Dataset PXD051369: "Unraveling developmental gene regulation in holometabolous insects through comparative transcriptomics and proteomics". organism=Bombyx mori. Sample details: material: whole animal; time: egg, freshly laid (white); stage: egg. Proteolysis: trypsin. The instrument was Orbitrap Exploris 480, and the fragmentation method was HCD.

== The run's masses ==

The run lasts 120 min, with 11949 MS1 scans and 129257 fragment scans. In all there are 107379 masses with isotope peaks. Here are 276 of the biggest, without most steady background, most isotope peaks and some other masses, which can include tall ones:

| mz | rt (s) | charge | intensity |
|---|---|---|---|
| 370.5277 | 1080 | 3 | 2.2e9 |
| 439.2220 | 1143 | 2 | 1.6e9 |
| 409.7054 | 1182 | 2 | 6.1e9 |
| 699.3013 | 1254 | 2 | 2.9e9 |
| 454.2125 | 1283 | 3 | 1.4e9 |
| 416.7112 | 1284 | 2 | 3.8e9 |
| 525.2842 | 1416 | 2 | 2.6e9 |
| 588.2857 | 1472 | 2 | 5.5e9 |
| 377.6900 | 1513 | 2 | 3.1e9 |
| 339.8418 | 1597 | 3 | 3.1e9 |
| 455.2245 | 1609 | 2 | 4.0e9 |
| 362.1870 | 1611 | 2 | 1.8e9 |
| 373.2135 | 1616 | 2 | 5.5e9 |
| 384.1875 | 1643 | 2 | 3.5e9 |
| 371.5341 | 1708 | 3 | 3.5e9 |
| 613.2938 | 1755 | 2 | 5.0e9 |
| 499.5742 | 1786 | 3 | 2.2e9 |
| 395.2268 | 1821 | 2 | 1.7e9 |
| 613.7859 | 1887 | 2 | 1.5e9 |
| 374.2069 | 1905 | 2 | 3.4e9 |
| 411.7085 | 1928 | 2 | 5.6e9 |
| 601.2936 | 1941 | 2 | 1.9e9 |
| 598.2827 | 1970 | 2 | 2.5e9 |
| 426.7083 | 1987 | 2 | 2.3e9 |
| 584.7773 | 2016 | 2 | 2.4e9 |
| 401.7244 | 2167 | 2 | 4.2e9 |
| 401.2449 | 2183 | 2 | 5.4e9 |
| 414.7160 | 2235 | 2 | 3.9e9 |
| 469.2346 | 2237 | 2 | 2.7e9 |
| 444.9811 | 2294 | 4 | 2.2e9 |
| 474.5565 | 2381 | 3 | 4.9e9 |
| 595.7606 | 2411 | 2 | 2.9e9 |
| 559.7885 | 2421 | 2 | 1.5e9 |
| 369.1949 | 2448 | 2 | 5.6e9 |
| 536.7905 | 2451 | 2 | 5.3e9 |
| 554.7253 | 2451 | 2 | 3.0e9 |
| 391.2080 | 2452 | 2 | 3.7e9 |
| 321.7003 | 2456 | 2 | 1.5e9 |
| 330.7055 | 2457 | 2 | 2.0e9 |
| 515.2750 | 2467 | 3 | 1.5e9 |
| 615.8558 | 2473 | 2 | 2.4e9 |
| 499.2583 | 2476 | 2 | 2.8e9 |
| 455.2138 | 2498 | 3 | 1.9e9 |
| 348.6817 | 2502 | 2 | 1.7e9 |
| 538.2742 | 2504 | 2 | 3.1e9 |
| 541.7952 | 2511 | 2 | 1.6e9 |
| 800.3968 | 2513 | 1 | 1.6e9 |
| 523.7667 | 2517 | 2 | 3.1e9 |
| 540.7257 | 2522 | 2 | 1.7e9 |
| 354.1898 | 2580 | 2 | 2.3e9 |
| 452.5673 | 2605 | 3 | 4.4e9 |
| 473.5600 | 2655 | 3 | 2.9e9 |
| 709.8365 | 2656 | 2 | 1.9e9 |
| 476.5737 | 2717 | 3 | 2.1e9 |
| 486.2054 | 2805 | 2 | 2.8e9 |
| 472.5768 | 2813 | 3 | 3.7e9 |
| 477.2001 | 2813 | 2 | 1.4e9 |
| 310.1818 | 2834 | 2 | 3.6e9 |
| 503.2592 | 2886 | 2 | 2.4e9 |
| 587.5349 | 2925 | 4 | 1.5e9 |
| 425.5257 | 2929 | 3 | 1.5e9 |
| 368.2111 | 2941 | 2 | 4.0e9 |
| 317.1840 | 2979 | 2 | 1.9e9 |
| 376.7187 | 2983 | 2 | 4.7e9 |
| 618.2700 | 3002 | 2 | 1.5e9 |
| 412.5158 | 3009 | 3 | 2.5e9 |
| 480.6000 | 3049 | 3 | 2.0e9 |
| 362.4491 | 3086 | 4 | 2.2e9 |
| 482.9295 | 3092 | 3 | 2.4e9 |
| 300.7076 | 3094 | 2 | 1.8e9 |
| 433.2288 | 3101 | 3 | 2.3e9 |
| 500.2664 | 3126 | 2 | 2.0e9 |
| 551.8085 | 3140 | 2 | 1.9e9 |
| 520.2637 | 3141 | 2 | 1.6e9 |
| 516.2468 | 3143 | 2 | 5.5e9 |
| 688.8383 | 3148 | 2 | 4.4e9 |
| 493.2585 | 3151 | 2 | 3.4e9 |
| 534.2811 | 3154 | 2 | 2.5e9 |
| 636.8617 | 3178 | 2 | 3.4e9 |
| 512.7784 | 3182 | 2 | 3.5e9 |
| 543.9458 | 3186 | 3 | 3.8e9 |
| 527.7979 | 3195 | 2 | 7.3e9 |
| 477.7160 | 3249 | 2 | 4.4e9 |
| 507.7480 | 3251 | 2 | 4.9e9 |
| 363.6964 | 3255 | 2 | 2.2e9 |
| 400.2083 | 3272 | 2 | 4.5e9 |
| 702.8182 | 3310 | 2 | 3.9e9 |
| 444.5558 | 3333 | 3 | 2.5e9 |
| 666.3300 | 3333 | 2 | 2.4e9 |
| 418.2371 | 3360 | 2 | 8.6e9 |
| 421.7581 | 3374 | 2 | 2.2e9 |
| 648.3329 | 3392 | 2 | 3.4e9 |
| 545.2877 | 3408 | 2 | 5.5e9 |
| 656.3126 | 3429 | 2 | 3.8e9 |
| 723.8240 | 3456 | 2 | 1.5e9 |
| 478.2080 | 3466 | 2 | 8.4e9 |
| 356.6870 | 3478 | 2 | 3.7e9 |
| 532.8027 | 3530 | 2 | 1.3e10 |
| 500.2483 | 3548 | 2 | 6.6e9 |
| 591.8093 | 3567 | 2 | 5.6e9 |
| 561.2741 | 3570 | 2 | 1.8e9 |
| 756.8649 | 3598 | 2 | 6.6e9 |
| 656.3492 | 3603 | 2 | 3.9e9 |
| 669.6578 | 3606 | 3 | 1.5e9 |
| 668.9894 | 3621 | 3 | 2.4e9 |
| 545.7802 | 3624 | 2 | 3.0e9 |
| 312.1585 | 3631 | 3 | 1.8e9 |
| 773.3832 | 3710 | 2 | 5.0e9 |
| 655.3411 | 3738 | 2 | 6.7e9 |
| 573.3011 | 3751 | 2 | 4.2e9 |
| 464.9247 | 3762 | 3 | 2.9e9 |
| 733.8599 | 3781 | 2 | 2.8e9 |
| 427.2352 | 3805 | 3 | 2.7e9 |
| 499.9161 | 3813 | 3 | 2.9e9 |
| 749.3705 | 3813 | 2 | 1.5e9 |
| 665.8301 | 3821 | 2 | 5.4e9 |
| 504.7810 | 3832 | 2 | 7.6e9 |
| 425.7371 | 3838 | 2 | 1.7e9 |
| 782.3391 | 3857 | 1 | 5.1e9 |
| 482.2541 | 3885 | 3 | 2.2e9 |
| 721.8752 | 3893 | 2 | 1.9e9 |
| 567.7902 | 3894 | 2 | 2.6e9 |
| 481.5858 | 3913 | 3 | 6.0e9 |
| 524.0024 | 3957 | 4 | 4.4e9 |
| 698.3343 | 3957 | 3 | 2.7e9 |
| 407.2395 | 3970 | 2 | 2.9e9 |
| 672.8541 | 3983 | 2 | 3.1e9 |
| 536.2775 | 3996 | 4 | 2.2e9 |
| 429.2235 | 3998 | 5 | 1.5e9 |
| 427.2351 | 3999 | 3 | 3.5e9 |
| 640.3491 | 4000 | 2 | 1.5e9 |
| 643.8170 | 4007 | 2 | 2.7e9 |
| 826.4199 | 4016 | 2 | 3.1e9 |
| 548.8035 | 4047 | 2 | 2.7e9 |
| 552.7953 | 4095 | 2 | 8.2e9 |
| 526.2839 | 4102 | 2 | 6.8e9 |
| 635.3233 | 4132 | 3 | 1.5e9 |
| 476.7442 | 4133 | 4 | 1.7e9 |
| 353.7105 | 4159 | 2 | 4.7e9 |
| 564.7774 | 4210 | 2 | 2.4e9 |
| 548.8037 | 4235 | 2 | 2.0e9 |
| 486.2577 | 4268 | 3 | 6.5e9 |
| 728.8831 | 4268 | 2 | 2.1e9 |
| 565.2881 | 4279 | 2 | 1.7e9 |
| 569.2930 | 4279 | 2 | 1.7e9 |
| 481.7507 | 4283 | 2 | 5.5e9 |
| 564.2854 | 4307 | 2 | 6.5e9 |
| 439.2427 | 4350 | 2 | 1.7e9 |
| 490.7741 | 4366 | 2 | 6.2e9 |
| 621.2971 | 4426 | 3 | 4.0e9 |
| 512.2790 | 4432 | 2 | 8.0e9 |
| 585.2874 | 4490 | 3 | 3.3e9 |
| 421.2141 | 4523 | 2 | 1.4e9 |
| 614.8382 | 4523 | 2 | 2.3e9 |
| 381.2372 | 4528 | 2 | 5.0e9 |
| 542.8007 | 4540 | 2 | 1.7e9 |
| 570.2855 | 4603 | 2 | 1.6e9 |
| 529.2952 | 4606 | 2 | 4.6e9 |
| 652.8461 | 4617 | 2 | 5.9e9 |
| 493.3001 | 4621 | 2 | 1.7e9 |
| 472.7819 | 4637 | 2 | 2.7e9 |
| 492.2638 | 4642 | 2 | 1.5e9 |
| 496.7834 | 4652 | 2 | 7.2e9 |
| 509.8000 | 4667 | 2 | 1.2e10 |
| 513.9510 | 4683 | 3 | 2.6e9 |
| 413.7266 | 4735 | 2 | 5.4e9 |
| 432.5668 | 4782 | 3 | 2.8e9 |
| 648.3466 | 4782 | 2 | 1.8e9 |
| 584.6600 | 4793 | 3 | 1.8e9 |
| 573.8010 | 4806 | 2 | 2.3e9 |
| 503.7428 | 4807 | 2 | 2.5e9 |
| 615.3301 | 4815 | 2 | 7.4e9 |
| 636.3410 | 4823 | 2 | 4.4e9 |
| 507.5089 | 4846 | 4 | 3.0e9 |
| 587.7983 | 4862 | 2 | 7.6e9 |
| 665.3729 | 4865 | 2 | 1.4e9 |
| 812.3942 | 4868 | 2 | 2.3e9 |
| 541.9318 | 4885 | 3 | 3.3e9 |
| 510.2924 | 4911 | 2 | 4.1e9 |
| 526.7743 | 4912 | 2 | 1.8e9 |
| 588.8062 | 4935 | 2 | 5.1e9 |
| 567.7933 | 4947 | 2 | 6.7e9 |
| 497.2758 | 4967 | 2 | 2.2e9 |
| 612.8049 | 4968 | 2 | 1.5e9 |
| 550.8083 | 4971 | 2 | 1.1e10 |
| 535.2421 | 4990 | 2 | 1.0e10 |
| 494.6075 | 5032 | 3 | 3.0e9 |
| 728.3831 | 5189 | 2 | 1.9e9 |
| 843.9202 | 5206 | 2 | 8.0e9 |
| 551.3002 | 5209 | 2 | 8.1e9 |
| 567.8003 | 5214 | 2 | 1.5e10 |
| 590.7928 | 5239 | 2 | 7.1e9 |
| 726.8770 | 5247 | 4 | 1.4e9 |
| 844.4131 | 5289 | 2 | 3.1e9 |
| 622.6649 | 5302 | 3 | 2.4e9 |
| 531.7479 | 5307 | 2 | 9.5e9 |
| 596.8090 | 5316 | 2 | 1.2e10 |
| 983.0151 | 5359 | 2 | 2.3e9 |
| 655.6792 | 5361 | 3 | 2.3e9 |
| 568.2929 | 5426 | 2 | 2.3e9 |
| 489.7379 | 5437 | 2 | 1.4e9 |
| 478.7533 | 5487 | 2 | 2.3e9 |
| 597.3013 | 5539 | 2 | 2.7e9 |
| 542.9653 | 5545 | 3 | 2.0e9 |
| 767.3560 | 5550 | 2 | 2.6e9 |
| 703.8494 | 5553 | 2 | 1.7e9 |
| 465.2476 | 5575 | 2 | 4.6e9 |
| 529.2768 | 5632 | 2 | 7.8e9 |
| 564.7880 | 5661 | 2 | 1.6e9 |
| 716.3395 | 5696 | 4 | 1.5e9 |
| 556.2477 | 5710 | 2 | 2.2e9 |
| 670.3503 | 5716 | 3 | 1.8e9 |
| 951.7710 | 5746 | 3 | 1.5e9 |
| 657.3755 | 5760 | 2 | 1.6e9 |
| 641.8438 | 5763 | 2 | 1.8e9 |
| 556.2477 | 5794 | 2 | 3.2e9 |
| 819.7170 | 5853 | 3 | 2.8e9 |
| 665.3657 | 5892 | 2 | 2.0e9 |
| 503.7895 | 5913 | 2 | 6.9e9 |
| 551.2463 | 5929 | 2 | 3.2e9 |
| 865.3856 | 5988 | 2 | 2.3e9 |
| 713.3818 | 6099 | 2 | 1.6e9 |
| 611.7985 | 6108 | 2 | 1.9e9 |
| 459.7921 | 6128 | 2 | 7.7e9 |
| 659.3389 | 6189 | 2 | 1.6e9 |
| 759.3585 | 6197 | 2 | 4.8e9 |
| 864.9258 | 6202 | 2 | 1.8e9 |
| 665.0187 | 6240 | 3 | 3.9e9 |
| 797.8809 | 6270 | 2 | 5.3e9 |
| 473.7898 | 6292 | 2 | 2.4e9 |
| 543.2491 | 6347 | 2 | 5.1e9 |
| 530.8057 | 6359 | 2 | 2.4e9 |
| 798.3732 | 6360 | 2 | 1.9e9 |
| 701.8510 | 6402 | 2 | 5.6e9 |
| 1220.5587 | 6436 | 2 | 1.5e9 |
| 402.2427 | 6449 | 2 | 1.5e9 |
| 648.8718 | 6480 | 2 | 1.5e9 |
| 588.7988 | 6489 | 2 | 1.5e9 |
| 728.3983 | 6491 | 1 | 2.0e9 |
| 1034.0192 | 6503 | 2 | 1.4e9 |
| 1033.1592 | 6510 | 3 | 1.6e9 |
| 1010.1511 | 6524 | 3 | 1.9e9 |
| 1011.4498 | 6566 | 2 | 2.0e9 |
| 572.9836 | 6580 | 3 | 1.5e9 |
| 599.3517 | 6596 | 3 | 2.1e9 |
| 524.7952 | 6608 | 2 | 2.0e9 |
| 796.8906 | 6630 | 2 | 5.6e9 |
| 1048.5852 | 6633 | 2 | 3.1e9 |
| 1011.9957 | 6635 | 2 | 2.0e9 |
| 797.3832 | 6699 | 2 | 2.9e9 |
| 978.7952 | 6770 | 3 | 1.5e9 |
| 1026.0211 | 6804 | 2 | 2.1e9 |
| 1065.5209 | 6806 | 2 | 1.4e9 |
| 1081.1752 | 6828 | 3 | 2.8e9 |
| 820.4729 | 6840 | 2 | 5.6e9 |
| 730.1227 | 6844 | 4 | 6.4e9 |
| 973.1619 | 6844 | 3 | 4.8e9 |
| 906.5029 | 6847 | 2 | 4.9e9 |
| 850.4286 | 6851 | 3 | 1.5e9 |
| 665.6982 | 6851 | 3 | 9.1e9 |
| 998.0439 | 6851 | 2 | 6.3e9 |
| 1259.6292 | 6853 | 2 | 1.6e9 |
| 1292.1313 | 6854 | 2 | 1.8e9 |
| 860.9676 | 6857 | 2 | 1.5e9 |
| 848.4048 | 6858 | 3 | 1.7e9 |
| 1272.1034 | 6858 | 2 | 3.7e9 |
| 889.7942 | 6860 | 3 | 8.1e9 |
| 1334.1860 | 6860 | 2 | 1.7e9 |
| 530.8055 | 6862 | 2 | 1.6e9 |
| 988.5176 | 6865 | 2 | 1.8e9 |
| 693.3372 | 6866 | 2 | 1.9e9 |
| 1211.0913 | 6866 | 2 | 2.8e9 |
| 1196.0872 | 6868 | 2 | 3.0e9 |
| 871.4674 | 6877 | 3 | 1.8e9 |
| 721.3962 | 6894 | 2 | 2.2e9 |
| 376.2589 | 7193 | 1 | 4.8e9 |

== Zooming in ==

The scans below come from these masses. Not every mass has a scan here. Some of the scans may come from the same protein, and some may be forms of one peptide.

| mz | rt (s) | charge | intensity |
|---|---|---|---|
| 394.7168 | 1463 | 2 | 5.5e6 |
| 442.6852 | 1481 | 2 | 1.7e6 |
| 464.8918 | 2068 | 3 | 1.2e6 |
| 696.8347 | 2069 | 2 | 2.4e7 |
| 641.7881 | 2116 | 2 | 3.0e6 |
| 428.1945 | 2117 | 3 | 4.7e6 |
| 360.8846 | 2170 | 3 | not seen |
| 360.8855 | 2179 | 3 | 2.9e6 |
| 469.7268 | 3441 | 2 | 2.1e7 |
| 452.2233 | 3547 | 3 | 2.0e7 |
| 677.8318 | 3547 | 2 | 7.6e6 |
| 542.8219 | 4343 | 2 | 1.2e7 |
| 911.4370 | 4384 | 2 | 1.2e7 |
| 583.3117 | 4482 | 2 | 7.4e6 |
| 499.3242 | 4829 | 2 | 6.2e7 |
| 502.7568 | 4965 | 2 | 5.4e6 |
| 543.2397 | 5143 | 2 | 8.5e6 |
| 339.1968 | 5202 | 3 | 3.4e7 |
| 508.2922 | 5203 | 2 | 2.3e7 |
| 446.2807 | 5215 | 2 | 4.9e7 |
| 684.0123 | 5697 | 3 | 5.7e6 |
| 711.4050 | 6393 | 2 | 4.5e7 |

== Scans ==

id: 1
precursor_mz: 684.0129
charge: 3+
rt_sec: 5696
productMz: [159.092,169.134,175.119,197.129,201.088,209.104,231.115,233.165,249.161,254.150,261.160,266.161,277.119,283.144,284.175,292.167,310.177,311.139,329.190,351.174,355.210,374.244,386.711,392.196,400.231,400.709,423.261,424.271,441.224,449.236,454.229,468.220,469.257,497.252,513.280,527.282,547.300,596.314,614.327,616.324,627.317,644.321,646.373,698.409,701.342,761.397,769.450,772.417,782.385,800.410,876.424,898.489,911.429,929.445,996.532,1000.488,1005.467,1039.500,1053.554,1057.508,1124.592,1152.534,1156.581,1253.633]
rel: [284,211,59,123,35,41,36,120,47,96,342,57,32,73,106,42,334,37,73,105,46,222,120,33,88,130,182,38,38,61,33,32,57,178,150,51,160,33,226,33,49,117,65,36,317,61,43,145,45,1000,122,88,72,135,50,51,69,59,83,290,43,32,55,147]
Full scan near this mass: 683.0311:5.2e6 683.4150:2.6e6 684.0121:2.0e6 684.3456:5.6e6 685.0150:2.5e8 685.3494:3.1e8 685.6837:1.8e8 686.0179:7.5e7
Peak labels: 175.119 is y1 +R; 400.231 is y4 +AGP; 547.300 is y5 +F; 646.373 is y6 +V; 761.397 is y7 +D; 876.424 is y8 +D; 1005.467 is y9 +E; 1152.534 is y10 +F; 698.409 is b6; 769.450 is b7 +A; 898.489 is b8 +E; 1156.581 is b10-H2O; 929.445 is b17-H2O++
Peptide: KVEIVEAEFEDDVFAGPR
Match confidence: very likely, 90%
From: Methionine--tRNA ligase, cytoplasmic (BmMRS, A0A0D6A6H2)

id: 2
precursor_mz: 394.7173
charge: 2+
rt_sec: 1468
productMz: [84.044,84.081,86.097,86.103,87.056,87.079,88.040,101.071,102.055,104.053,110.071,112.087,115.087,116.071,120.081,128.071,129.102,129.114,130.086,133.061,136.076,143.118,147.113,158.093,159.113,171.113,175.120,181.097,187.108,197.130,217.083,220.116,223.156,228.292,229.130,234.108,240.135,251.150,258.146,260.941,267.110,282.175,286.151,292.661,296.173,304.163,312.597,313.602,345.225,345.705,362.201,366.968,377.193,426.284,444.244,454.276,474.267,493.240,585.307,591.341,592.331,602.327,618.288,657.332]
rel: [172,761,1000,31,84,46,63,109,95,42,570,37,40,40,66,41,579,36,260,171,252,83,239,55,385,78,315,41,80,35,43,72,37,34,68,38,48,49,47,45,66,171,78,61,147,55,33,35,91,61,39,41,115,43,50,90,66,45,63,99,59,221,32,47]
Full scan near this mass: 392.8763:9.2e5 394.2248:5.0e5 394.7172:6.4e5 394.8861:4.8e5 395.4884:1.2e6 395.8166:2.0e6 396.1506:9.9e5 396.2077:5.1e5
Peak labels: 175.120 is y1 +R; 345.225 is y3 +AV; 474.267 is y4 +E; 602.327 is y5 +Q; 187.108 is b2 +SV; 158.093 is y1-NH3; 585.307 is y5-NH3; 292.661 is y5-H2O++; 159.113 is a2; 84.044 is immonium E-H2O; 101.071 is immonium Q; 102.055 is immonium E; 112.087 is immonium R-NH3; 129.114 is immonium R
Peptide: SVQEAVR
Match confidence: toss-up, 60%
Other possibilities: anything else (toss-up, 40%)
From: Methionine--tRNA ligase, cytoplasmic (BmMRS, A0A0D6A6H2), if the peptide is right

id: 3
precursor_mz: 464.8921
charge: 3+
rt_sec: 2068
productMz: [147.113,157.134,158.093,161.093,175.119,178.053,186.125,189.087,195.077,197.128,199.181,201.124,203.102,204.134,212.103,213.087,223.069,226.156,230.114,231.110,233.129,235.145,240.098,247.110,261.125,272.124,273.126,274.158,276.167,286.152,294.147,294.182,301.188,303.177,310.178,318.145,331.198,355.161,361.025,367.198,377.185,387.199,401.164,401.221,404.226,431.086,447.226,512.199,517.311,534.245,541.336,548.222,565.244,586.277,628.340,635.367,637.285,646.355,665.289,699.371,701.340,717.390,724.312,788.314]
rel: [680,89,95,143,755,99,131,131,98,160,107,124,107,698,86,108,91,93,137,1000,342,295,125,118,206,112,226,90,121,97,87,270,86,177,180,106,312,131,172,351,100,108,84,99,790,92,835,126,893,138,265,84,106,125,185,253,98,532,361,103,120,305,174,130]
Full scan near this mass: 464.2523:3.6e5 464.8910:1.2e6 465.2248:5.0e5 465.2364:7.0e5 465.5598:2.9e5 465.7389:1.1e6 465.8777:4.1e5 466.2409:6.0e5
Peak labels: 175.119 is y1 +R; 303.177 is y2 +Q; 404.226 is y3 +T; 517.311 is y4 +I; 646.355 is y5 +E; 717.390 is y6 +A; 189.087 is b2 +TS; 548.222 is b5 +TEE; 158.093 is y1-NH3; 286.152 is y2-NH3; 387.199 is y3-NH3; 628.340 is y5-H2O; 272.124 is b3-H2O; 401.164 is b4-H2O; 161.093 is a2
Peptide: TSTEEQAEITQR
Match confidence: near certain, 99%
From: Methionine--tRNA ligase, cytoplasmic (BmMRS, A0A0D6A6H2)

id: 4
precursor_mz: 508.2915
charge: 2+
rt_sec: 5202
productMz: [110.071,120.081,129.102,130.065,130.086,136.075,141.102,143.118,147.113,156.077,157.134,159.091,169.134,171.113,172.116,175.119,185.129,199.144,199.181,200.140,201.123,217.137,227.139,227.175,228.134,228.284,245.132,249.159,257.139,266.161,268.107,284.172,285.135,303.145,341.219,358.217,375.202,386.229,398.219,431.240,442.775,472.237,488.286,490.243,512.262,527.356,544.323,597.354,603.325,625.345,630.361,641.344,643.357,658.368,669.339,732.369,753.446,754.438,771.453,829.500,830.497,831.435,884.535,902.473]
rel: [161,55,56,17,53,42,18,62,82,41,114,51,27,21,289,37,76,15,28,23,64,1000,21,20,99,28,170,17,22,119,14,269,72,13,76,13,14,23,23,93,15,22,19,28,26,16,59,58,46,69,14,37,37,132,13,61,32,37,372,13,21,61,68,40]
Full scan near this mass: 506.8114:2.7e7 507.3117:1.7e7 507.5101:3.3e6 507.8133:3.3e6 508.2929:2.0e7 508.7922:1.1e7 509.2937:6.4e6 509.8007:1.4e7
Peak labels: 147.113 is y1 +K; 284.172 is y2 +H; 431.240 is y3 +F; 544.323 is y4 +L; 658.368 is y5 +N; 771.453 is y6 +L; 386.229 is y6++; 884.535 is y7 +I; 442.775 is y7++; 245.132 is b2 +MI; 358.217 is b3 +L; 129.102 is y1-H2O; 130.086 is y1-NH3; 266.161 is y2-H2O; 641.344 is y5-NH3; 217.137 is a2; 199.181 is internal-IL-CO; 200.140 is internal-LN-CO; 227.175 is internal-IL; 228.134 is internal-LN; 257.139 is internal-FH-CO; 285.135 is internal-FH; 341.219 is internal-ILN; 375.202 is internal-NLF; 398.219 is internal-LFH; 488.286 is internal-LNLF; 512.262 is internal-NLFH; 110.071 is immonium H; 120.081 is immonium F
Peptide: MILNLFHK
Match confidence: near certain, 99%
From: Leprecan-like alpha-helical domain-containing protein (A0A8R2DP18)

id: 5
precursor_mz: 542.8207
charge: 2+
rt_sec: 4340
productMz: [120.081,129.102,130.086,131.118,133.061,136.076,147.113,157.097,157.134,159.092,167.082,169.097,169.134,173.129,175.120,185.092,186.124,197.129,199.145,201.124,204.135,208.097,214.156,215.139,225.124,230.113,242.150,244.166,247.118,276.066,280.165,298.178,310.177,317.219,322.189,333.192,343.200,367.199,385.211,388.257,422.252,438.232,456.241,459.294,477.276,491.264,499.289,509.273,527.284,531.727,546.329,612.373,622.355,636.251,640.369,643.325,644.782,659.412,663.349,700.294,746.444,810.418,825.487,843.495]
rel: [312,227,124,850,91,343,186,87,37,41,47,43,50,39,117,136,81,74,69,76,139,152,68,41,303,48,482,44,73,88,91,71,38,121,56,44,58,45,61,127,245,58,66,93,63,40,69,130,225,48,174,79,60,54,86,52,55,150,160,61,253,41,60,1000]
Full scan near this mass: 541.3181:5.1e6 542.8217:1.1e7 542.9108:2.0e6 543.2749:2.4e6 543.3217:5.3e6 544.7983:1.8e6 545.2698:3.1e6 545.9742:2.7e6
Peak labels: 147.113 is y1 +K; 204.135 is y2 +G; 317.219 is y3 +L; 388.257 is y4 +A; 459.294 is y5 +A; 546.329 is y6 +S; 659.412 is y7 +L; 746.444 is y8 +S; 843.495 is y9 +P; 422.252 is y9++; 242.150 is b2 +LQ; 129.102 is y1-H2O; 130.086 is y1-NH3; 186.124 is y2-H2O; 825.487 is y9-H2O; 477.276 is y10-H2O++; 225.124 is b2-NH3; 214.156 is a2; 157.097 is internal-PS-CO; 167.082 is internal-PS-H2O; 173.129 is internal-SL-CO; 185.092 is internal-PS; 201.124 is internal-SL; 230.113 is internal-SAA; 280.165 is internal-PSL-H2O; 298.178 is internal-PSL; 343.200 is internal-LSAA; 385.211 is internal-PSLS; 527.284 is internal-PSLSAA
Peptide: LQPSLSAALGK
Match confidence: near certain, 99%
From: Methionine--tRNA ligase, cytoplasmic (BmMRS, A0A0D6A6H2)

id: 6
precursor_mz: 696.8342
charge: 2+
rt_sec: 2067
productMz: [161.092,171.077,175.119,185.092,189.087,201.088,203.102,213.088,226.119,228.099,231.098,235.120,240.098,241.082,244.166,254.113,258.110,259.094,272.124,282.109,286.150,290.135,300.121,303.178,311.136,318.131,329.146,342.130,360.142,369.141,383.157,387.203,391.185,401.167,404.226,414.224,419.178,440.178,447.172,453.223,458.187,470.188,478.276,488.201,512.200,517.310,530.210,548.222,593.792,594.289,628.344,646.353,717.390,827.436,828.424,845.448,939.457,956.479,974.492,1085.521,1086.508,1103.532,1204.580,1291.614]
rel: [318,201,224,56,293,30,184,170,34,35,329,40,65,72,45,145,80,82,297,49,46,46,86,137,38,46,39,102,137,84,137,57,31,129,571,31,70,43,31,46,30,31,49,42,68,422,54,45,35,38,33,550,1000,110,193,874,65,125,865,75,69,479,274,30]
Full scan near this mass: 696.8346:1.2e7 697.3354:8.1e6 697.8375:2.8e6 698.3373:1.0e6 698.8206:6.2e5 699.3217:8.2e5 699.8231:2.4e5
Same neutral mass as scan 3, in a different charge state and at about the same time. Recurring here: scan 3's b2, b5, y1, y2, y3, y4, y5 and y6.
Peak labels: 175.119 is y1 +R; 303.178 is y2 +Q; 404.226 is y3 +T; 517.310 is y4 +I; 646.353 is y5 +E; 717.390 is y6 +A; 845.448 is y7 +Q; 974.492 is y8 +E; 1103.532 is y9 +E; 1204.580 is y10 +T; 1291.614 is y11 +S; 189.087 is b2 +TS; 290.135 is b3 +T; 419.178 is b4 +E; 548.222 is b5 +E; 286.150 is y2-NH3; 387.203 is y3-NH3; 628.344 is y5-H2O; 827.436 is y7-H2O; 828.424 is y7-NH3; 414.224 is y7-H2O++; 956.479 is y8-H2O; 1085.521 is y9-H2O; 1086.508 is y9-NH3; 593.792 is y10-H2O++; 171.077 is b2-H2O; 272.124 is b3-H2O; 401.167 is b4-H2O; 530.210 is b5-H2O; 161.092 is a2; 391.185 is a4; 201.088 is internal-AE; 203.102 is internal-TE-CO; 213.088 is internal-TE-H2O; 231.098 is internal-TE; 240.098 is internal-EQ-H2O; 241.082 is internal-EE-H2O; 258.110 is internal-EQ; 259.094 is internal-EE; 300.121 is internal-STE-H2O; 311.136 is internal-EQA-H2O; 318.131 is internal-STE; 329.146 is internal-EQA; 342.130 is internal-TEE-H2O; 360.142 is internal-TEE; 447.172 is internal-STEE; 458.187 is internal-EEQA; 488.201 is internal-TEEQ; 594.289 is y10-H2O++ isotope
Peptide: TSTEEQAEITQR
Match confidence: near certain, 99%
From: Methionine--tRNA ligase, cytoplasmic (BmMRS, A0A0D6A6H2)

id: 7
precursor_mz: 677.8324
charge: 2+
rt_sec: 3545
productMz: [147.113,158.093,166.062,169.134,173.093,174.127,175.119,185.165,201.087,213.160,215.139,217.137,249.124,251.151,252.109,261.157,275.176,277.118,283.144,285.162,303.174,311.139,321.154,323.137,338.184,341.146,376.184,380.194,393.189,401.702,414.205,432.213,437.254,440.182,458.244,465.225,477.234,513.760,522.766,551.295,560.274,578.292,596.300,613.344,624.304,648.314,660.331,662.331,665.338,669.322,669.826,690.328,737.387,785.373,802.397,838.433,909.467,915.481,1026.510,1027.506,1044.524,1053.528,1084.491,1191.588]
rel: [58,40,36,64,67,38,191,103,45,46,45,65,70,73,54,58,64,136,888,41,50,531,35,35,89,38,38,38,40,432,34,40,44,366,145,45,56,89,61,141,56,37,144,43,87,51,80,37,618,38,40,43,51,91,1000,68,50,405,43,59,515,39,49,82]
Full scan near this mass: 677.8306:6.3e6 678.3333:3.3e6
Peak labels: 175.119 is y1 +R; 338.184 is y2 +Y; 437.254 is y3 +V; 551.295 is y4 +N; 665.338 is y5 +N; 802.397 is y6 +H; 401.702 is y6++; 915.481 is y7 +I; 458.244 is y7++; 1044.524 is y8 +E; 522.766 is y8++; 1191.588 is y9 +F; 596.300 is y9++; 311.139 is b2 +YF; 440.182 is b3 +E; 690.328 is b5 +IH; 158.093 is y1-NH3; 321.154 is y2-NH3; 648.314 is y5-NH3; 785.373 is y6-NH3; 393.189 is y6-NH3++; 1026.510 is y8-H2O; 1027.506 is y8-NH3; 513.760 is y8-H2O++; 283.144 is a2; 662.331 is a5; 669.322 is parent-NH3++; 249.124 is internal-FE-CO; 251.151 is internal-IH; 252.109 is internal-HN; 277.118 is internal-FE; 380.194 is internal-EIH; 465.225 is internal-HNNV; 669.826 is parent-NH3++ isotope
Peptide: YFEIHNNVYR
Match confidence: near certain, 99%
From: Methionine--tRNA ligase, cytoplasmic (BmMRS, A0A0D6A6H2)

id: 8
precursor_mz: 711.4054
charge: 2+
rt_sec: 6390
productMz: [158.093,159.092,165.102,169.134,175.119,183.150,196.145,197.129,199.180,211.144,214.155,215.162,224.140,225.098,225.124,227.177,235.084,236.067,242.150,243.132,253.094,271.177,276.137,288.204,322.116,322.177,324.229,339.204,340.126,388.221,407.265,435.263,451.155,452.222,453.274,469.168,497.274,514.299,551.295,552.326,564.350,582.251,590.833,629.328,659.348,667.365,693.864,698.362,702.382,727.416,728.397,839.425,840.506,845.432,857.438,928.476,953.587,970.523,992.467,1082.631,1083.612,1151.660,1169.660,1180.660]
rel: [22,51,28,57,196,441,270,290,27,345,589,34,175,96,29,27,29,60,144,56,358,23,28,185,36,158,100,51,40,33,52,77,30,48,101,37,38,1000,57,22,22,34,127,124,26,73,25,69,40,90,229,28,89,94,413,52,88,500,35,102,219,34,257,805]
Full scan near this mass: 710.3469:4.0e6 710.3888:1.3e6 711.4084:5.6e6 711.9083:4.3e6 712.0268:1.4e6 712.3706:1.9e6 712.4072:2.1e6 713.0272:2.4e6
Peak labels: 175.119 is y1 +R; 288.204 is y2 +L; 514.299 is y4 +PE; 629.328 is y5 +D; 728.397 is y6 +V; 857.438 is y7 +E; 970.523 is y8 +L; 1083.612 is y9 +L; 1180.660 is y10 +P; 590.833 is y10++; 242.150 is b2 +QL; 339.204 is b3 +P; 158.093 is y1-NH3; 271.177 is y2-NH3; 497.274 is y4-NH3; 839.425 is y7-H2O; 224.140 is b2-H2O; 225.124 is b2-NH3; 322.177 is b3-NH3; 435.263 is b4-NH3; 214.155 is a2; 183.150 is internal-LP-CO; 199.180 is internal-LL-CO; 211.144 is internal-LP; 227.177 is internal-LL; 243.132 is internal-LE; 324.229 is internal-LPL; 453.274 is internal-PLLE; 667.365 is internal-PLLEVD
Peptide: QLPLLEVDPELR
Match confidence: near certain, 99%
From: Methionine--tRNA ligase, cytoplasmic (BmMRS, A0A0D6A6H2)

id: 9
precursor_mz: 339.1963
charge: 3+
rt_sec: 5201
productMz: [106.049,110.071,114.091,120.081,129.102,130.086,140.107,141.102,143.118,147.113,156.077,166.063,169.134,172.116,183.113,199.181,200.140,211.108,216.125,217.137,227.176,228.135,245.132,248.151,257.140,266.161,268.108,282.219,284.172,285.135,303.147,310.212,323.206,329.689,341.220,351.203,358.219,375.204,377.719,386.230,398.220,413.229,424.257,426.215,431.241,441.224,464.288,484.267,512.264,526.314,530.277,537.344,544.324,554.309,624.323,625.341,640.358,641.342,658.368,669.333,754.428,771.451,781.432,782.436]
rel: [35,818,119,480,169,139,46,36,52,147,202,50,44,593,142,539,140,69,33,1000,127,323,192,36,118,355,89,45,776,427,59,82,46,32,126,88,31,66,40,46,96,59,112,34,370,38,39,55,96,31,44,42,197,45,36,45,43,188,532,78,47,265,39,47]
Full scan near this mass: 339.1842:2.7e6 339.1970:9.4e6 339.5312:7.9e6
Same neutral mass as scan 4, at another charge and at about the same time. Shared peaks include scan 4's b3, y1, y2, y3, y4, y5, y6 and y6++.
Peak labels: 147.113 is y1 +K; 284.172 is y2 +H; 431.241 is y3 +F; 216.125 is y3++; 544.324 is y4 +L; 658.368 is y5 +N; 329.689 is y5++; 771.451 is y6 +L; 386.230 is y6++; 245.132 is b2 +MI; 358.219 is b3 +L; 129.102 is y1-H2O; 130.086 is y1-NH3; 266.161 is y2-H2O; 413.229 is y3-H2O; 526.314 is y4-H2O; 641.342 is y5-NH3; 754.428 is y6-NH3; 377.719 is y6-NH3++; 217.137 is a2; 199.181 is internal-IL-CO; 200.140 is internal-LN-CO; 227.176 is internal-IL; 228.135 is internal-LN; 257.140 is internal-FH-CO; 285.135 is internal-FH; 341.220 is internal-ILN; 375.204 is internal-NLF; 398.220 is internal-LFH; 512.264 is internal-NLFH; 110.071 is immonium H; 120.081 is immonium F
Peptide: MILNLFHK
Match confidence: near certain, 99%
From: Leprecan-like alpha-helical domain-containing protein (A0A8R2DP18)

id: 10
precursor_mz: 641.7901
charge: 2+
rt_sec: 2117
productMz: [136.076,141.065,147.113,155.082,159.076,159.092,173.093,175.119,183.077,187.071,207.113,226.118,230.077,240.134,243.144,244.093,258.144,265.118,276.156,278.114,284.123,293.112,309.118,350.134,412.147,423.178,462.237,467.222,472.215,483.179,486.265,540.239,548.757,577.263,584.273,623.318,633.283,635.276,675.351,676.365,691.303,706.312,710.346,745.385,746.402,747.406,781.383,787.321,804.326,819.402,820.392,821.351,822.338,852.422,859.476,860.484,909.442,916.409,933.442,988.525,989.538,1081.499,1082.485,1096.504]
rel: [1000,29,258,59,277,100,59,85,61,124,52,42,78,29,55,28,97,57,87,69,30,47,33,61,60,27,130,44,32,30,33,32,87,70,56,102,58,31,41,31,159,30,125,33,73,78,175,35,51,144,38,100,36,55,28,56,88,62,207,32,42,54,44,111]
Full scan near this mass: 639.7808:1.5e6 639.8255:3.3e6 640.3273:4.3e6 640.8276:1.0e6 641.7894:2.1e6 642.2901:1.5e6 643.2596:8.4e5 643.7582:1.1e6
Peak labels: 147.113 is y1 +K; 276.156 is y2 +E; 462.237 is y3 +W; 577.263 is y4 +D; 691.303 is y5 +N; 819.402 is y6 +K; 933.442 is y7 +N; 467.222 is y7++; 1096.504 is y8 +Y; 548.757 is y8++; 584.273 is y9++ +A; 187.071 is b2 +DA; 350.134 is b3 +Y; 706.312 is b6 +NKN; 821.351 is b7 +D; 258.144 is y2-H2O; 916.409 is y7-NH3; 540.239 is y8-NH3++; 804.326 is b7-NH3; 159.076 is a2; 633.283 is parent-NH3++; 230.077 is internal-ND; 243.144 is internal-NK; 278.114 is internal-YN; 472.215 is internal-NKND; 136.076 is immonium Y; 159.092 is immonium W
Peptide: DAYNKNDWEK
Match confidence: near certain, 99%
From: Leprecan-like alpha-helical domain-containing protein (A0A8R2DP18)

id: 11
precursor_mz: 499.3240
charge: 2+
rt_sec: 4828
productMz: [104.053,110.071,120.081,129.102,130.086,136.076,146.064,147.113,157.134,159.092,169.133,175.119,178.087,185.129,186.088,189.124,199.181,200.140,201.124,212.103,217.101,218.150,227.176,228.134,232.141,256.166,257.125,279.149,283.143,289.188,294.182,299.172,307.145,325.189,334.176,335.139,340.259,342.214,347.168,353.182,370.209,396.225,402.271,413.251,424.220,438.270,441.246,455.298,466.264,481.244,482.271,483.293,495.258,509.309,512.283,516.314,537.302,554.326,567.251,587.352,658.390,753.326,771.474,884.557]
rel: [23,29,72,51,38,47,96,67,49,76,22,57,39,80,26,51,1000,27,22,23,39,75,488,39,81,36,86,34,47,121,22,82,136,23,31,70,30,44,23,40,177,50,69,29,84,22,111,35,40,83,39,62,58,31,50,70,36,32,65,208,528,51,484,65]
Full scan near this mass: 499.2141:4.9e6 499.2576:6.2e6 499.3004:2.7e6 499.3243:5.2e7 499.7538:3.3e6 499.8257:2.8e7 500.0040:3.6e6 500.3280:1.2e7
Peak labels: 147.113 is y1 +K; 218.150 is y2 +A; 289.188 is y3 +A; 402.271 is y4 +L; 516.314 is y5 +N; 587.352 is y6 +A; 294.182 is y6++; 658.390 is y7 +A; 771.474 is y8 +I; 884.557 is y9 +L; 227.176 is b2 +LL; 340.259 is b3 +I; 129.102 is y1-H2O; 130.086 is y1-NH3; 200.140 is y2-H2O; 201.124 is y2-NH3; 199.181 is a2; 157.134 is internal-IA-CO; 185.129 is internal-IA; 186.088 is internal-AN; 228.134 is internal-NL; 256.166 is internal-IAA; 257.125 is internal-AAN; 299.172 is internal-ANL; 370.209 is internal-IAAN
Peptide: LLIAANLAAK
Match confidence: near certain, 99%
From: Methionine--tRNA ligase, cytoplasmic (BmMRS, A0A0D6A6H2)

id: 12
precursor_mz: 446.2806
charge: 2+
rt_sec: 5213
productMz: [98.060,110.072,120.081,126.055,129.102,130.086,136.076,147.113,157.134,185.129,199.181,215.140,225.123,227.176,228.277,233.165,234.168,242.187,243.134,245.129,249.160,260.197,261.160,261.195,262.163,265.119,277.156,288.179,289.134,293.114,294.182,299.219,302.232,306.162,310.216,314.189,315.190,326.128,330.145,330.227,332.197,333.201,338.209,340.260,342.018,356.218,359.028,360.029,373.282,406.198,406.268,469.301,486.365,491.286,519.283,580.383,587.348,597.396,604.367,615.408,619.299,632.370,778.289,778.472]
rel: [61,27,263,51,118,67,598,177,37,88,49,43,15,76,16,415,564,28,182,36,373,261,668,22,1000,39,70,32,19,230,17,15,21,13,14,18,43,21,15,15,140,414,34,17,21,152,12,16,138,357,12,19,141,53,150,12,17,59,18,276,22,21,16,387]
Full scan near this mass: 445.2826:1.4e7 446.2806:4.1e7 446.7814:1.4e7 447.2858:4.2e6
Peak labels: 147.113 is y1 +K; 260.197 is y2 +L; 373.282 is y3 +L; 486.365 is y4 +L; 615.408 is y5 +E; 778.472 is y6 +Y; 277.156 is b2 +IY; 406.198 is b3 +E; 519.283 is b4 +L; 632.370 is b5 +L; 129.102 is y1-H2O; 130.086 is y1-NH3; 242.187 is y2-H2O; 597.396 is y5-H2O; 249.160 is a2; 491.286 is a4; 604.367 is a5; 338.209 is internal-ELL-H2O; 340.260 is internal-LLL; 356.218 is internal-ELL; 469.301 is internal-ELLL; 136.076 is immonium Y
Peptide: IYELLLK
Match confidence: near certain, 98%
From: Leprecan-like alpha-helical domain-containing protein (A0A8R2DP18)

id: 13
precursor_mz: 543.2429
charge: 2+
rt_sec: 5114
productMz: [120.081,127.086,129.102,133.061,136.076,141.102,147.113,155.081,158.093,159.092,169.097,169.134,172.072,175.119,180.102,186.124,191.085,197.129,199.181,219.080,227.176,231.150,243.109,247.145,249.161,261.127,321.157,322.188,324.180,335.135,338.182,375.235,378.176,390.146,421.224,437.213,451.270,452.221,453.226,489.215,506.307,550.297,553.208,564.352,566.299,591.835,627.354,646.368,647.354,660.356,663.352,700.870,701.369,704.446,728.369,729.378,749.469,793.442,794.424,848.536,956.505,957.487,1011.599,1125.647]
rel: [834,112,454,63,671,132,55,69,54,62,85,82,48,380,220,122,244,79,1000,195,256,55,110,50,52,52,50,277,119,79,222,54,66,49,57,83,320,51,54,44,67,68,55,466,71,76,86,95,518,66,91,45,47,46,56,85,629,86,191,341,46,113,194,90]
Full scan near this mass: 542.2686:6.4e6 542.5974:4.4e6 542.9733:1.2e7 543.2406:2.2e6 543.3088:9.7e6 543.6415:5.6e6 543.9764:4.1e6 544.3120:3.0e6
Peak labels: no ion series assigned
Peptide: no peptide assigned

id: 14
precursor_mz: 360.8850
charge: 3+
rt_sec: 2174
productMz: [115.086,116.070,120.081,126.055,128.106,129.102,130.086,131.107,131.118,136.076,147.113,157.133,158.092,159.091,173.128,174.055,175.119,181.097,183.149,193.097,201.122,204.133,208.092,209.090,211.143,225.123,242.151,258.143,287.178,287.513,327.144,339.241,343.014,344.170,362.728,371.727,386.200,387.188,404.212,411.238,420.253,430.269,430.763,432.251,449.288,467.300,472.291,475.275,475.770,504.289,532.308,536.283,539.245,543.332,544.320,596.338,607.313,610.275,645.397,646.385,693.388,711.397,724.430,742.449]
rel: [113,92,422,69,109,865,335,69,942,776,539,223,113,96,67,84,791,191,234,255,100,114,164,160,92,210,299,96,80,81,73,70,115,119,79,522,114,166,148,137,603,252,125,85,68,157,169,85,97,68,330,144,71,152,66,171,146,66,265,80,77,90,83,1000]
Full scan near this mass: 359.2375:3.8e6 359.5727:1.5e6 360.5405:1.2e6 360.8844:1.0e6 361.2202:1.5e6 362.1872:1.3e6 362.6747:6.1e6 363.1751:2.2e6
Peak labels: 147.113 is y1 +K; 404.212 is y3 +QE; 532.308 is y4 +K; 645.397 is y5 +L; 742.449 is y6 +P; 371.727 is y6++; 420.253 is y7++ +P; 242.151 is b2 +LQ; 129.102 is y1-H2O; 130.086 is y1-NH3; 258.143 is y2-H2O; 386.200 is y3-H2O; 387.188 is y3-NH3; 724.430 is y6-H2O; 362.728 is y6-H2O++; 475.275 is y8-H2O++; 475.770 is y8-NH3++; 225.123 is b2-NH3; 339.241 is internal-PLK; 467.300 is internal-PLKQ; 596.338 is internal-PLKQE
Peptide: LQPPLKQEK
Match confidence: near certain, 99%
From: Methionine--tRNA ligase, cytoplasmic (BmMRS, A0A0D6A6H2)

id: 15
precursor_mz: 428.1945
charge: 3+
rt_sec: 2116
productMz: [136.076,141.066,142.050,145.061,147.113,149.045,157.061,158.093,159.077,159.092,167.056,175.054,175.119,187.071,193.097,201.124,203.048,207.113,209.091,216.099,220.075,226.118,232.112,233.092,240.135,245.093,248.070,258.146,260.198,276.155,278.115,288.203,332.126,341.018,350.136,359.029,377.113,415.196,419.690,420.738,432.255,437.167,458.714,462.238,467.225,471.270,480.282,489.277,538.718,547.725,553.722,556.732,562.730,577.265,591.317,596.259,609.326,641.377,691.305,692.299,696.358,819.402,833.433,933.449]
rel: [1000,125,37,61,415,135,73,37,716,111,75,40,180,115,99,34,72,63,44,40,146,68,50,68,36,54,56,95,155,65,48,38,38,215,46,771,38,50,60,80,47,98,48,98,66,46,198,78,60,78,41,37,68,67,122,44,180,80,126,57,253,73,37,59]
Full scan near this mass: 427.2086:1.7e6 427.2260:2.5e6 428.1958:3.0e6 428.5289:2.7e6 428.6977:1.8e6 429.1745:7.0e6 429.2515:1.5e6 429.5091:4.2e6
The same neutral mass as scan 10, in a different charge state and at about the same time. Recurring here: scan 10's y1, y2, y3, y4, y5, y6, y7 and y7++.
Peak labels: 147.113 is y1 +K; 276.155 is y2 +E; 462.238 is y3 +W; 577.265 is y4 +D; 691.305 is y5 +N; 819.402 is y6 +K; 933.449 is y7 +N; 467.225 is y7++; 187.071 is b2 +DA; 350.136 is b3 +Y; 258.146 is y2-H2O; 458.714 is y7-NH3++; 332.126 is b3-H2O; 159.077 is a2; 278.115 is internal-YN; 136.076 is immonium Y; 159.092 is immonium W
Peptide: DAYNKNDWEK
Match confidence: near certain, 99%
From: Leprecan-like alpha-helical domain-containing protein (A0A8R2DP18)

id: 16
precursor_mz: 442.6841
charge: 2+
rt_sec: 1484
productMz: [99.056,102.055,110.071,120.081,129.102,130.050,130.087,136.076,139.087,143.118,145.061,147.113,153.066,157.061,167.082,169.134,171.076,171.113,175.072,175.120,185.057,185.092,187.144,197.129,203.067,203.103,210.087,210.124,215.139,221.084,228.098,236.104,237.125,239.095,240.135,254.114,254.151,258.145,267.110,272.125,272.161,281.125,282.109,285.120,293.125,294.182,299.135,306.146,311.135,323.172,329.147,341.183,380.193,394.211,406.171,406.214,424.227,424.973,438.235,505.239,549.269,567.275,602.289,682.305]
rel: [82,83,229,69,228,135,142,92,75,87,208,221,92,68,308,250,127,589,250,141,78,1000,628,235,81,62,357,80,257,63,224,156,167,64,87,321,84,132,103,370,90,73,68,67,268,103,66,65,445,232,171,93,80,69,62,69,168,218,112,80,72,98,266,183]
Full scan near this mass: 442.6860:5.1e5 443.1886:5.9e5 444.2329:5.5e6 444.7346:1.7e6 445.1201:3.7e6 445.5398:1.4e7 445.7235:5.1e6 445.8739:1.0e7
Peak labels: 147.113 is y1 +K; 294.182 is y2 +F; 438.235 is y4 +GS; 567.275 is y5 +E; 682.305 is y6 +D; 203.067 is b2 +DS; 129.102 is y1-H2O; 130.087 is y1-NH3; 549.269 is y5-H2O; 185.057 is b2-H2O; 175.072 is a2; 102.055 is immonium E; 120.081 is immonium F
Peptide: DSDEGSFK
Match confidence: very likely, 90%
From: Leprecan-like alpha-helical domain-containing protein (A0A8R2DP18)

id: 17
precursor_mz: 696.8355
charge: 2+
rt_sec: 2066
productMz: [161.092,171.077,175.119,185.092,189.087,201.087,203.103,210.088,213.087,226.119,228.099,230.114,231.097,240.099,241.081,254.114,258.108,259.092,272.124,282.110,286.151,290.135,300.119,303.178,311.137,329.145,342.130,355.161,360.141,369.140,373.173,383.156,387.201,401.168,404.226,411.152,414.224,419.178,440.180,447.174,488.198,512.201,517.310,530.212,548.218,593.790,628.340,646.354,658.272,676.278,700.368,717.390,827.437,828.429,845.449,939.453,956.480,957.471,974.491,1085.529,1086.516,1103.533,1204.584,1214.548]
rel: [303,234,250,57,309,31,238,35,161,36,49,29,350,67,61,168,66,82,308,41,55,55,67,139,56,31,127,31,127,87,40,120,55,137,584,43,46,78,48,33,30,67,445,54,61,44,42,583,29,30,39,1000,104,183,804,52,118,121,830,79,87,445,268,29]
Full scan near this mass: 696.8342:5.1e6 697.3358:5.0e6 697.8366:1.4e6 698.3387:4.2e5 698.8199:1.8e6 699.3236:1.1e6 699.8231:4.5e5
The same neutral mass as scan 3, in a different charge state and at about the same time. Recurring here: scan 3's b2, b5, y1, y2, y3, y4, y5 and y6.
Peak labels: 175.119 is y1 +R; 303.178 is y2 +Q; 404.226 is y3 +T; 517.310 is y4 +I; 646.354 is y5 +E; 717.390 is y6 +A; 845.449 is y7 +Q; 974.491 is y8 +E; 1103.533 is y9 +E; 1204.584 is y10 +T; 189.087 is b2 +TS; 290.135 is b3 +T; 419.178 is b4 +E; 548.218 is b5 +E; 676.278 is b6 +Q; 286.151 is y2-NH3; 387.201 is y3-NH3; 628.340 is y5-H2O; 700.368 is y6-NH3; 827.437 is y7-H2O; 828.429 is y7-NH3; 414.224 is y7-H2O++; 956.480 is y8-H2O; 957.471 is y8-NH3; 1085.529 is y9-H2O; 1086.516 is y9-NH3; 593.790 is y10-H2O++; 171.077 is b2-H2O; 272.124 is b3-H2O; 401.168 is b4-H2O; 530.212 is b5-H2O; 658.272 is b6-H2O; 161.092 is a2; 201.087 is internal-AE; 203.103 is internal-TE-CO; 213.087 is internal-TE-H2O; 230.114 is internal-TQ; 231.097 is internal-TE; 240.099 is internal-EQ-H2O; 241.081 is internal-EE-H2O; 258.108 is internal-EQ; 259.092 is internal-EE; 311.137 is internal-EQA-H2O; 329.145 is internal-EQA; 342.130 is internal-TEE-H2O; 360.141 is internal-TEE; 447.174 is internal-STEE; 488.198 is internal-TEEQ
Peptide: TSTEEQAEITQR
Match confidence: near certain, 99%
From: Methionine--tRNA ligase, cytoplasmic (BmMRS, A0A0D6A6H2)

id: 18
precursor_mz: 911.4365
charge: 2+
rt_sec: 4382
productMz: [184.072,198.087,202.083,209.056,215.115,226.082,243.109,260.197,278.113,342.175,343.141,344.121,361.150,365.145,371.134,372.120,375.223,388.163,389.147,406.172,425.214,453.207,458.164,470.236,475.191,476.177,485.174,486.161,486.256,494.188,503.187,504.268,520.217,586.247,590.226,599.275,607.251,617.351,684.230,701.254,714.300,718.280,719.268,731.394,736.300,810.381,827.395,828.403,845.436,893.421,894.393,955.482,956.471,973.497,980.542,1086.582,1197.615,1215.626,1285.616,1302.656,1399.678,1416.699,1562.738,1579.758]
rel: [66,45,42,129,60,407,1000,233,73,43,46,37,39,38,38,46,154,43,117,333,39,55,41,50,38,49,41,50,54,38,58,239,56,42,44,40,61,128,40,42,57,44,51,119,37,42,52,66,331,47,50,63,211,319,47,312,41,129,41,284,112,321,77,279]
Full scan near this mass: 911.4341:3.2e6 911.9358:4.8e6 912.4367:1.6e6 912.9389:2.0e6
Peak labels: 260.197 is y2 +LK; 375.223 is y3 +D; 504.268 is y4 +E; 617.351 is y5 +I; 731.394 is y6 +N; 845.436 is y7 +N; 973.497 is y8 +Q; 1086.582 is y9 +I; 1215.626 is y10 +E; 1302.656 is y11 +S; 1416.699 is y12 +N; 1579.758 is y13 +Y; 243.109 is b2 +NQ; 406.172 is b3 +Y; 520.217 is b4 +N; 607.251 is b5 +S; 486.256 is y4-H2O; 828.403 is y7-NH3; 955.482 is y8-H2O; 956.471 is y8-NH3; 1197.615 is y10-H2O; 1285.616 is y11-NH3; 1399.678 is y12-NH3; 1562.738 is y13-NH3; 226.082 is b2-NH3; 388.163 is b3-H2O; 389.147 is b3-NH3; 503.187 is b4-NH3; 590.226 is b5-NH3; 718.280 is b6-H2O; 719.268 is b6-NH3; 215.115 is a2; 184.072 is internal-NS-H2O; 202.083 is internal-NS; 278.113 is internal-YN; 342.175 is internal-NNI; 365.145 is internal-YNS; 470.236 is internal-IQNN; 494.188 is internal-YNSE
Peptide: NQYNSEIQNNIEDLK
Match confidence: near certain, 99%
From: Leprecan-like alpha-helical domain-containing protein (A0A8R2DP18)

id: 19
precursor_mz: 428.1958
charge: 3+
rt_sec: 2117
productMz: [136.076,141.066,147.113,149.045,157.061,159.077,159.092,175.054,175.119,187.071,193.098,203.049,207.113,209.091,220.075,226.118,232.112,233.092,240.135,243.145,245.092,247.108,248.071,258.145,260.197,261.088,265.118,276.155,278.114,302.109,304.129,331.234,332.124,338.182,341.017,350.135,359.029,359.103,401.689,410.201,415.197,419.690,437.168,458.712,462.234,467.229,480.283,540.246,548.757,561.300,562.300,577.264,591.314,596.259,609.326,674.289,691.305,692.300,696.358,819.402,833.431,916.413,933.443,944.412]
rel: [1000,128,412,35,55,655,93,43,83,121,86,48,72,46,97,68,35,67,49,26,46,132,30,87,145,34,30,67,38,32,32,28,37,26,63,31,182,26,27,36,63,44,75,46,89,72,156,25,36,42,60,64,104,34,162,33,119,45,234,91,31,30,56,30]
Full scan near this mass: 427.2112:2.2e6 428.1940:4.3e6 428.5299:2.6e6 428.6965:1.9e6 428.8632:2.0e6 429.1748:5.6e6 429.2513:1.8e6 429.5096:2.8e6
Same neutral mass as scan 10, in a different charge state and at about the same time. Shared peaks include that scan's y2, y3, y4, y5, y6, y7, y7++ and y8++.
Peak labels: 147.113 is y1 +K; 276.155 is y2 +E; 462.234 is y3 +W; 577.264 is y4 +D; 691.305 is y5 +N; 819.402 is y6 +K; 410.201 is y6++; 933.443 is y7 +N; 467.229 is y7++; 548.757 is y8++ +Y; 187.071 is b2 +DA; 350.135 is b3 +Y; 258.145 is y2-H2O; 401.689 is y6-NH3++; 916.413 is y7-NH3; 458.712 is y7-NH3++; 540.246 is y8-NH3++; 332.124 is b3-H2O; 159.077 is a2; 243.145 is internal-NK; 278.114 is internal-YN; 136.076 is immonium Y; 159.092 is immonium W
Peptide: DAYNKNDWEK
Match confidence: near certain, 99%
From: Leprecan-like alpha-helical domain-containing protein (A0A8R2DP18)

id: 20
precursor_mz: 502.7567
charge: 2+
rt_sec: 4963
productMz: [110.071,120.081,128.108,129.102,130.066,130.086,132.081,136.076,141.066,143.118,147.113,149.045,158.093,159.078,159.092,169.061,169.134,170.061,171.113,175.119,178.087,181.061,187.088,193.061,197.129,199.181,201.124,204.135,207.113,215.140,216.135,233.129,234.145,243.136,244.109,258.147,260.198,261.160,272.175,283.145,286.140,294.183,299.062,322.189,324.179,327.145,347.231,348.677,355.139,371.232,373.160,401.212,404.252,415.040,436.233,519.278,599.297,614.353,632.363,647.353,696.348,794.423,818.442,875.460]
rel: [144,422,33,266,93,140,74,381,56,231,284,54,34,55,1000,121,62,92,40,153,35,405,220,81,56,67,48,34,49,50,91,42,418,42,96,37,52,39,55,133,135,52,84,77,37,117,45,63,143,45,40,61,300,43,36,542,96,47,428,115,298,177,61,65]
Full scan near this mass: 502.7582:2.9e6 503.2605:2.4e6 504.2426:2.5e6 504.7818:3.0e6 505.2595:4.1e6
Peak labels: 147.113 is y1 +K; 234.145 is y2 +S; 347.231 is y3 +L; 404.252 is y4 +G; 519.278 is y5 +N(+0.98); 632.363 is y6 +L; 818.442 is y7 +W; 875.460 is y8 +G; 129.102 is y1-H2O; 130.086 is y1-NH3; 216.135 is y2-H2O; 614.353 is y6-H2O; 401.212 is y7-NH3++; 169.061 is b2-H2O; 355.139 is b3-H2O; 159.078 is a2; 143.118 is internal-GL-CO; 171.113 is internal-GL; 201.124 is internal-LS; 244.109 is internal-GW; 258.147 is internal-GLS; 286.140 is internal-LN(+0.98)G; 159.092 is immonium W
Peptide: EGWLN(+0.98)GLSK
Match confidence: near certain, 99%
From: Methionine--tRNA ligase, cytoplasmic (BmMRS, A0A0D6A6H2)

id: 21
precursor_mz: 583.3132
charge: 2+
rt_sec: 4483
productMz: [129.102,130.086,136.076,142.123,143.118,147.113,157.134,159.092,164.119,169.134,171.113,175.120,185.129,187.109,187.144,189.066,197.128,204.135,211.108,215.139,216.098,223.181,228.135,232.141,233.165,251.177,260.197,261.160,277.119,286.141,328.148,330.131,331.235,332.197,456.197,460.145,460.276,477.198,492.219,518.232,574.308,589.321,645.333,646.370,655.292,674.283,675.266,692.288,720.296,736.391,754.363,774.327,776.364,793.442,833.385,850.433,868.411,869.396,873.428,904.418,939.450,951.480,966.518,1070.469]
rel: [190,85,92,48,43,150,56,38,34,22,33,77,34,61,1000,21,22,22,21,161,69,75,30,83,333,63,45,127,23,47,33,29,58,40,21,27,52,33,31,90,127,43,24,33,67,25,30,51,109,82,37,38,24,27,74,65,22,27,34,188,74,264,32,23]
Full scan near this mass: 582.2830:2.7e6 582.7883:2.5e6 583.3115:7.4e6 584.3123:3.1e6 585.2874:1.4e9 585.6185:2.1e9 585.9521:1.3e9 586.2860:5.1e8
Peak labels: 147.113 is y1 +K; 260.197 is y2 +I; 331.235 is y3 +A; 460.276 is y4 +E; 589.321 is y5 +E; 736.391 is y6 +F; 850.433 is y7 +N; 951.480 is y8 +T; 215.139 is b2 +TI; 129.102 is y1-H2O; 130.086 is y1-NH3; 197.128 is b2-H2O; 187.144 is a2; 574.308 is parent-H2O++; 157.134 is internal-AI-CO; 185.129 is internal-AI; 216.098 is internal-TN; 277.119 is internal-FE; 330.131 is internal-EEA; 477.198 is internal-FEEA
Peptide: TITNFEEAIK
Match confidence: very likely, 90%
From: Leprecan-like alpha-helical domain-containing protein (A0A8R2DP18)

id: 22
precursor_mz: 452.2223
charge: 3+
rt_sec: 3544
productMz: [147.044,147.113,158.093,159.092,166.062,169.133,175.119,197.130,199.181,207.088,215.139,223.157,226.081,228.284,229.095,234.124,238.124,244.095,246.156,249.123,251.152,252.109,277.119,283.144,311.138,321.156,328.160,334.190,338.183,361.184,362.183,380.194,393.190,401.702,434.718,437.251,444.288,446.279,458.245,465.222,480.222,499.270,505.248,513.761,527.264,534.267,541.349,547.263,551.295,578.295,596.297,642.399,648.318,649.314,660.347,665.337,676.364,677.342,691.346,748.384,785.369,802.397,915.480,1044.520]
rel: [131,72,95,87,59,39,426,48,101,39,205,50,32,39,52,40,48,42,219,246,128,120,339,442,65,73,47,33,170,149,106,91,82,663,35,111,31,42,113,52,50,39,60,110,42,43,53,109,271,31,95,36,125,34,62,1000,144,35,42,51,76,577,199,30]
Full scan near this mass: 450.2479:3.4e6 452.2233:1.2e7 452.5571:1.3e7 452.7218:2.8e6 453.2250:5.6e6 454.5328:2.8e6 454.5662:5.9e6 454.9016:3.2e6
The same neutral mass as scan 7, at another charge and at about the same time. Shared peaks include that scan's y4, y5, y6, y6++, y7, y7++, y8 and y9++.
Peak labels: 175.119 is y1 +R; 338.183 is y2 +Y; 437.251 is y3 +V; 551.295 is y4 +N; 665.337 is y5 +N; 802.397 is y6 +H; 401.702 is y6++; 915.480 is y7 +I; 458.245 is y7++; 1044.520 is y8 +E; 596.297 is y9++ +F; 311.138 is b2 +YF; 158.093 is y1-NH3; 321.156 is y2-NH3; 534.267 is y4-NH3; 785.369 is y6-NH3; 393.190 is y6-NH3++; 513.761 is y8-H2O++; 283.144 is a2; 223.157 is internal-IH-CO; 229.095 is internal-NN; 249.123 is internal-FE-CO; 251.152 is internal-IH; 252.109 is internal-HN; 277.119 is internal-FE; 328.160 is internal-NNV; 362.183 is internal-EIH-H2O; 380.194 is internal-EIH; 465.222 is internal-HNNV; 527.264 is internal-FEIH
Peptide: YFEIHNNVYR
Match confidence: near certain, 99%
From: Methionine--tRNA ligase, cytoplasmic (BmMRS, A0A0D6A6H2)

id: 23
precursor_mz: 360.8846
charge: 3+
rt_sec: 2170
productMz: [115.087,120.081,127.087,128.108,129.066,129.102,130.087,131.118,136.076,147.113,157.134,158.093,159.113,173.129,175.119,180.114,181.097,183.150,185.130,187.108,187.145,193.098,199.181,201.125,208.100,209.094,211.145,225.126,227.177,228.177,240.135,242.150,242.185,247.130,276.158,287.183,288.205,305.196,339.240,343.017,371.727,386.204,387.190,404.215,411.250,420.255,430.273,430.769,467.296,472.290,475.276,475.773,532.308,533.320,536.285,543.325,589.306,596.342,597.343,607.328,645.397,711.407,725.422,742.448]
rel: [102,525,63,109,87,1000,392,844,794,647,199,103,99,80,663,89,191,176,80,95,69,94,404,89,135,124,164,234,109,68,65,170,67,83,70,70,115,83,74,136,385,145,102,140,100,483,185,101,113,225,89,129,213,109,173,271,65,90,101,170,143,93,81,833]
The same precursor as scan 14 and at about the same time. The peaks in common include that scan's b2, y1, y3, y4, y5, y6, y6++ and y7++.
Peak labels: 147.113 is y1 +K; 276.158 is y2 +E; 404.215 is y3 +Q; 532.308 is y4 +K; 645.397 is y5 +L; 742.448 is y6 +P; 371.727 is y6++; 420.255 is y7++ +P; 242.150 is b2 +LQ; 129.102 is y1-H2O; 130.087 is y1-NH3; 386.204 is y3-H2O; 387.190 is y3-NH3; 725.422 is y6-NH3; 411.250 is y7-H2O++; 475.276 is y8-H2O++; 475.773 is y8-NH3++; 225.126 is b2-NH3; 339.240 is internal-PLK; 467.296 is internal-PLKQ; 596.342 is internal-PLKQE
Peptide: LQPPLKQEK
Match confidence: near certain, 99%
From: Methionine--tRNA ligase, cytoplasmic (BmMRS, A0A0D6A6H2)

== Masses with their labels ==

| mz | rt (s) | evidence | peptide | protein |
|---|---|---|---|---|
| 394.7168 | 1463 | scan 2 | SVQEAVR (uncertain) | BmMRS, if the peptide is right |
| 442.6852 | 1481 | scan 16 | DSDEGSFK | Leprecan-like alpha-helical domain-containing protein (A0A8R2DP18) |
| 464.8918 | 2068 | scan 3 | TSTEEQAEITQR | BmMRS |
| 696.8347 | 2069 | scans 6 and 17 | TSTEEQAEITQR | BmMRS |
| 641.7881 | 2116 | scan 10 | DAYNKNDWEK | Leprecan-like alpha-helical domain-containing protein (A0A8R2DP18) |
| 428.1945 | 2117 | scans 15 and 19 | DAYNKNDWEK | Leprecan-like alpha-helical domain-containing protein (A0A8R2DP18) |
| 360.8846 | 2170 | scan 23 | LQPPLKQEK | BmMRS |
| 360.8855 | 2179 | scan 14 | LQPPLKQEK | BmMRS |
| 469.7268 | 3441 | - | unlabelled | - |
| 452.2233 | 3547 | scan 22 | YFEIHNNVYR | BmMRS |
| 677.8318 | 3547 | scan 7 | YFEIHNNVYR | BmMRS |
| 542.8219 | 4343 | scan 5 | LQPSLSAALGK | BmMRS |
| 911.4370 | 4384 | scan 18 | NQYNSEIQNNIEDLK | Leprecan-like alpha-helical domain-containing protein (A0A8R2DP18) |
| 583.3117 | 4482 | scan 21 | TITNFEEAIK | Leprecan-like alpha-helical domain-containing protein (A0A8R2DP18) |
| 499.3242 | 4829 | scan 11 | LLIAANLAAK | BmMRS |
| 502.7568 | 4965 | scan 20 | EGWLN(+0.98)GLSK | BmMRS |
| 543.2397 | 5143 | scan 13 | unlabelled | - |
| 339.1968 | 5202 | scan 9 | MILNLFHK | Leprecan-like alpha-helical domain-containing protein (A0A8R2DP18) |
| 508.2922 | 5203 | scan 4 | MILNLFHK | Leprecan-like alpha-helical domain-containing protein (A0A8R2DP18) |
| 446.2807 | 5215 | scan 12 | IYELLLK | Leprecan-like alpha-helical domain-containing protein (A0A8R2DP18) |
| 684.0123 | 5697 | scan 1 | KVEIVEAEFEDDVFAGPR | BmMRS |
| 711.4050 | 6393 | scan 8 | QLPLLEVDPELR | BmMRS |

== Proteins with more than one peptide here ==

- Scans 1, 3, 5, 6, 7, 8, 11, 14, 17, 20, 22 and 23: 8 peptides of Methionine--tRNA ligase, cytoplasmic (BmMRS, A0A0D6A6H2). These scans cover residues 15-54, 88-98, 230-247, 328-337 and 349-360 of its 1001 residues. Scan 2 may belong here too.
- Scans 4, 9, 10, 12, 15, 16, 18, 19 and 21: 6 peptides of Leprecan-like alpha-helical domain-containing protein (A0A8R2DP18). These scans cover residues 74-95, 197-216 and 346-361 of its 366 residues.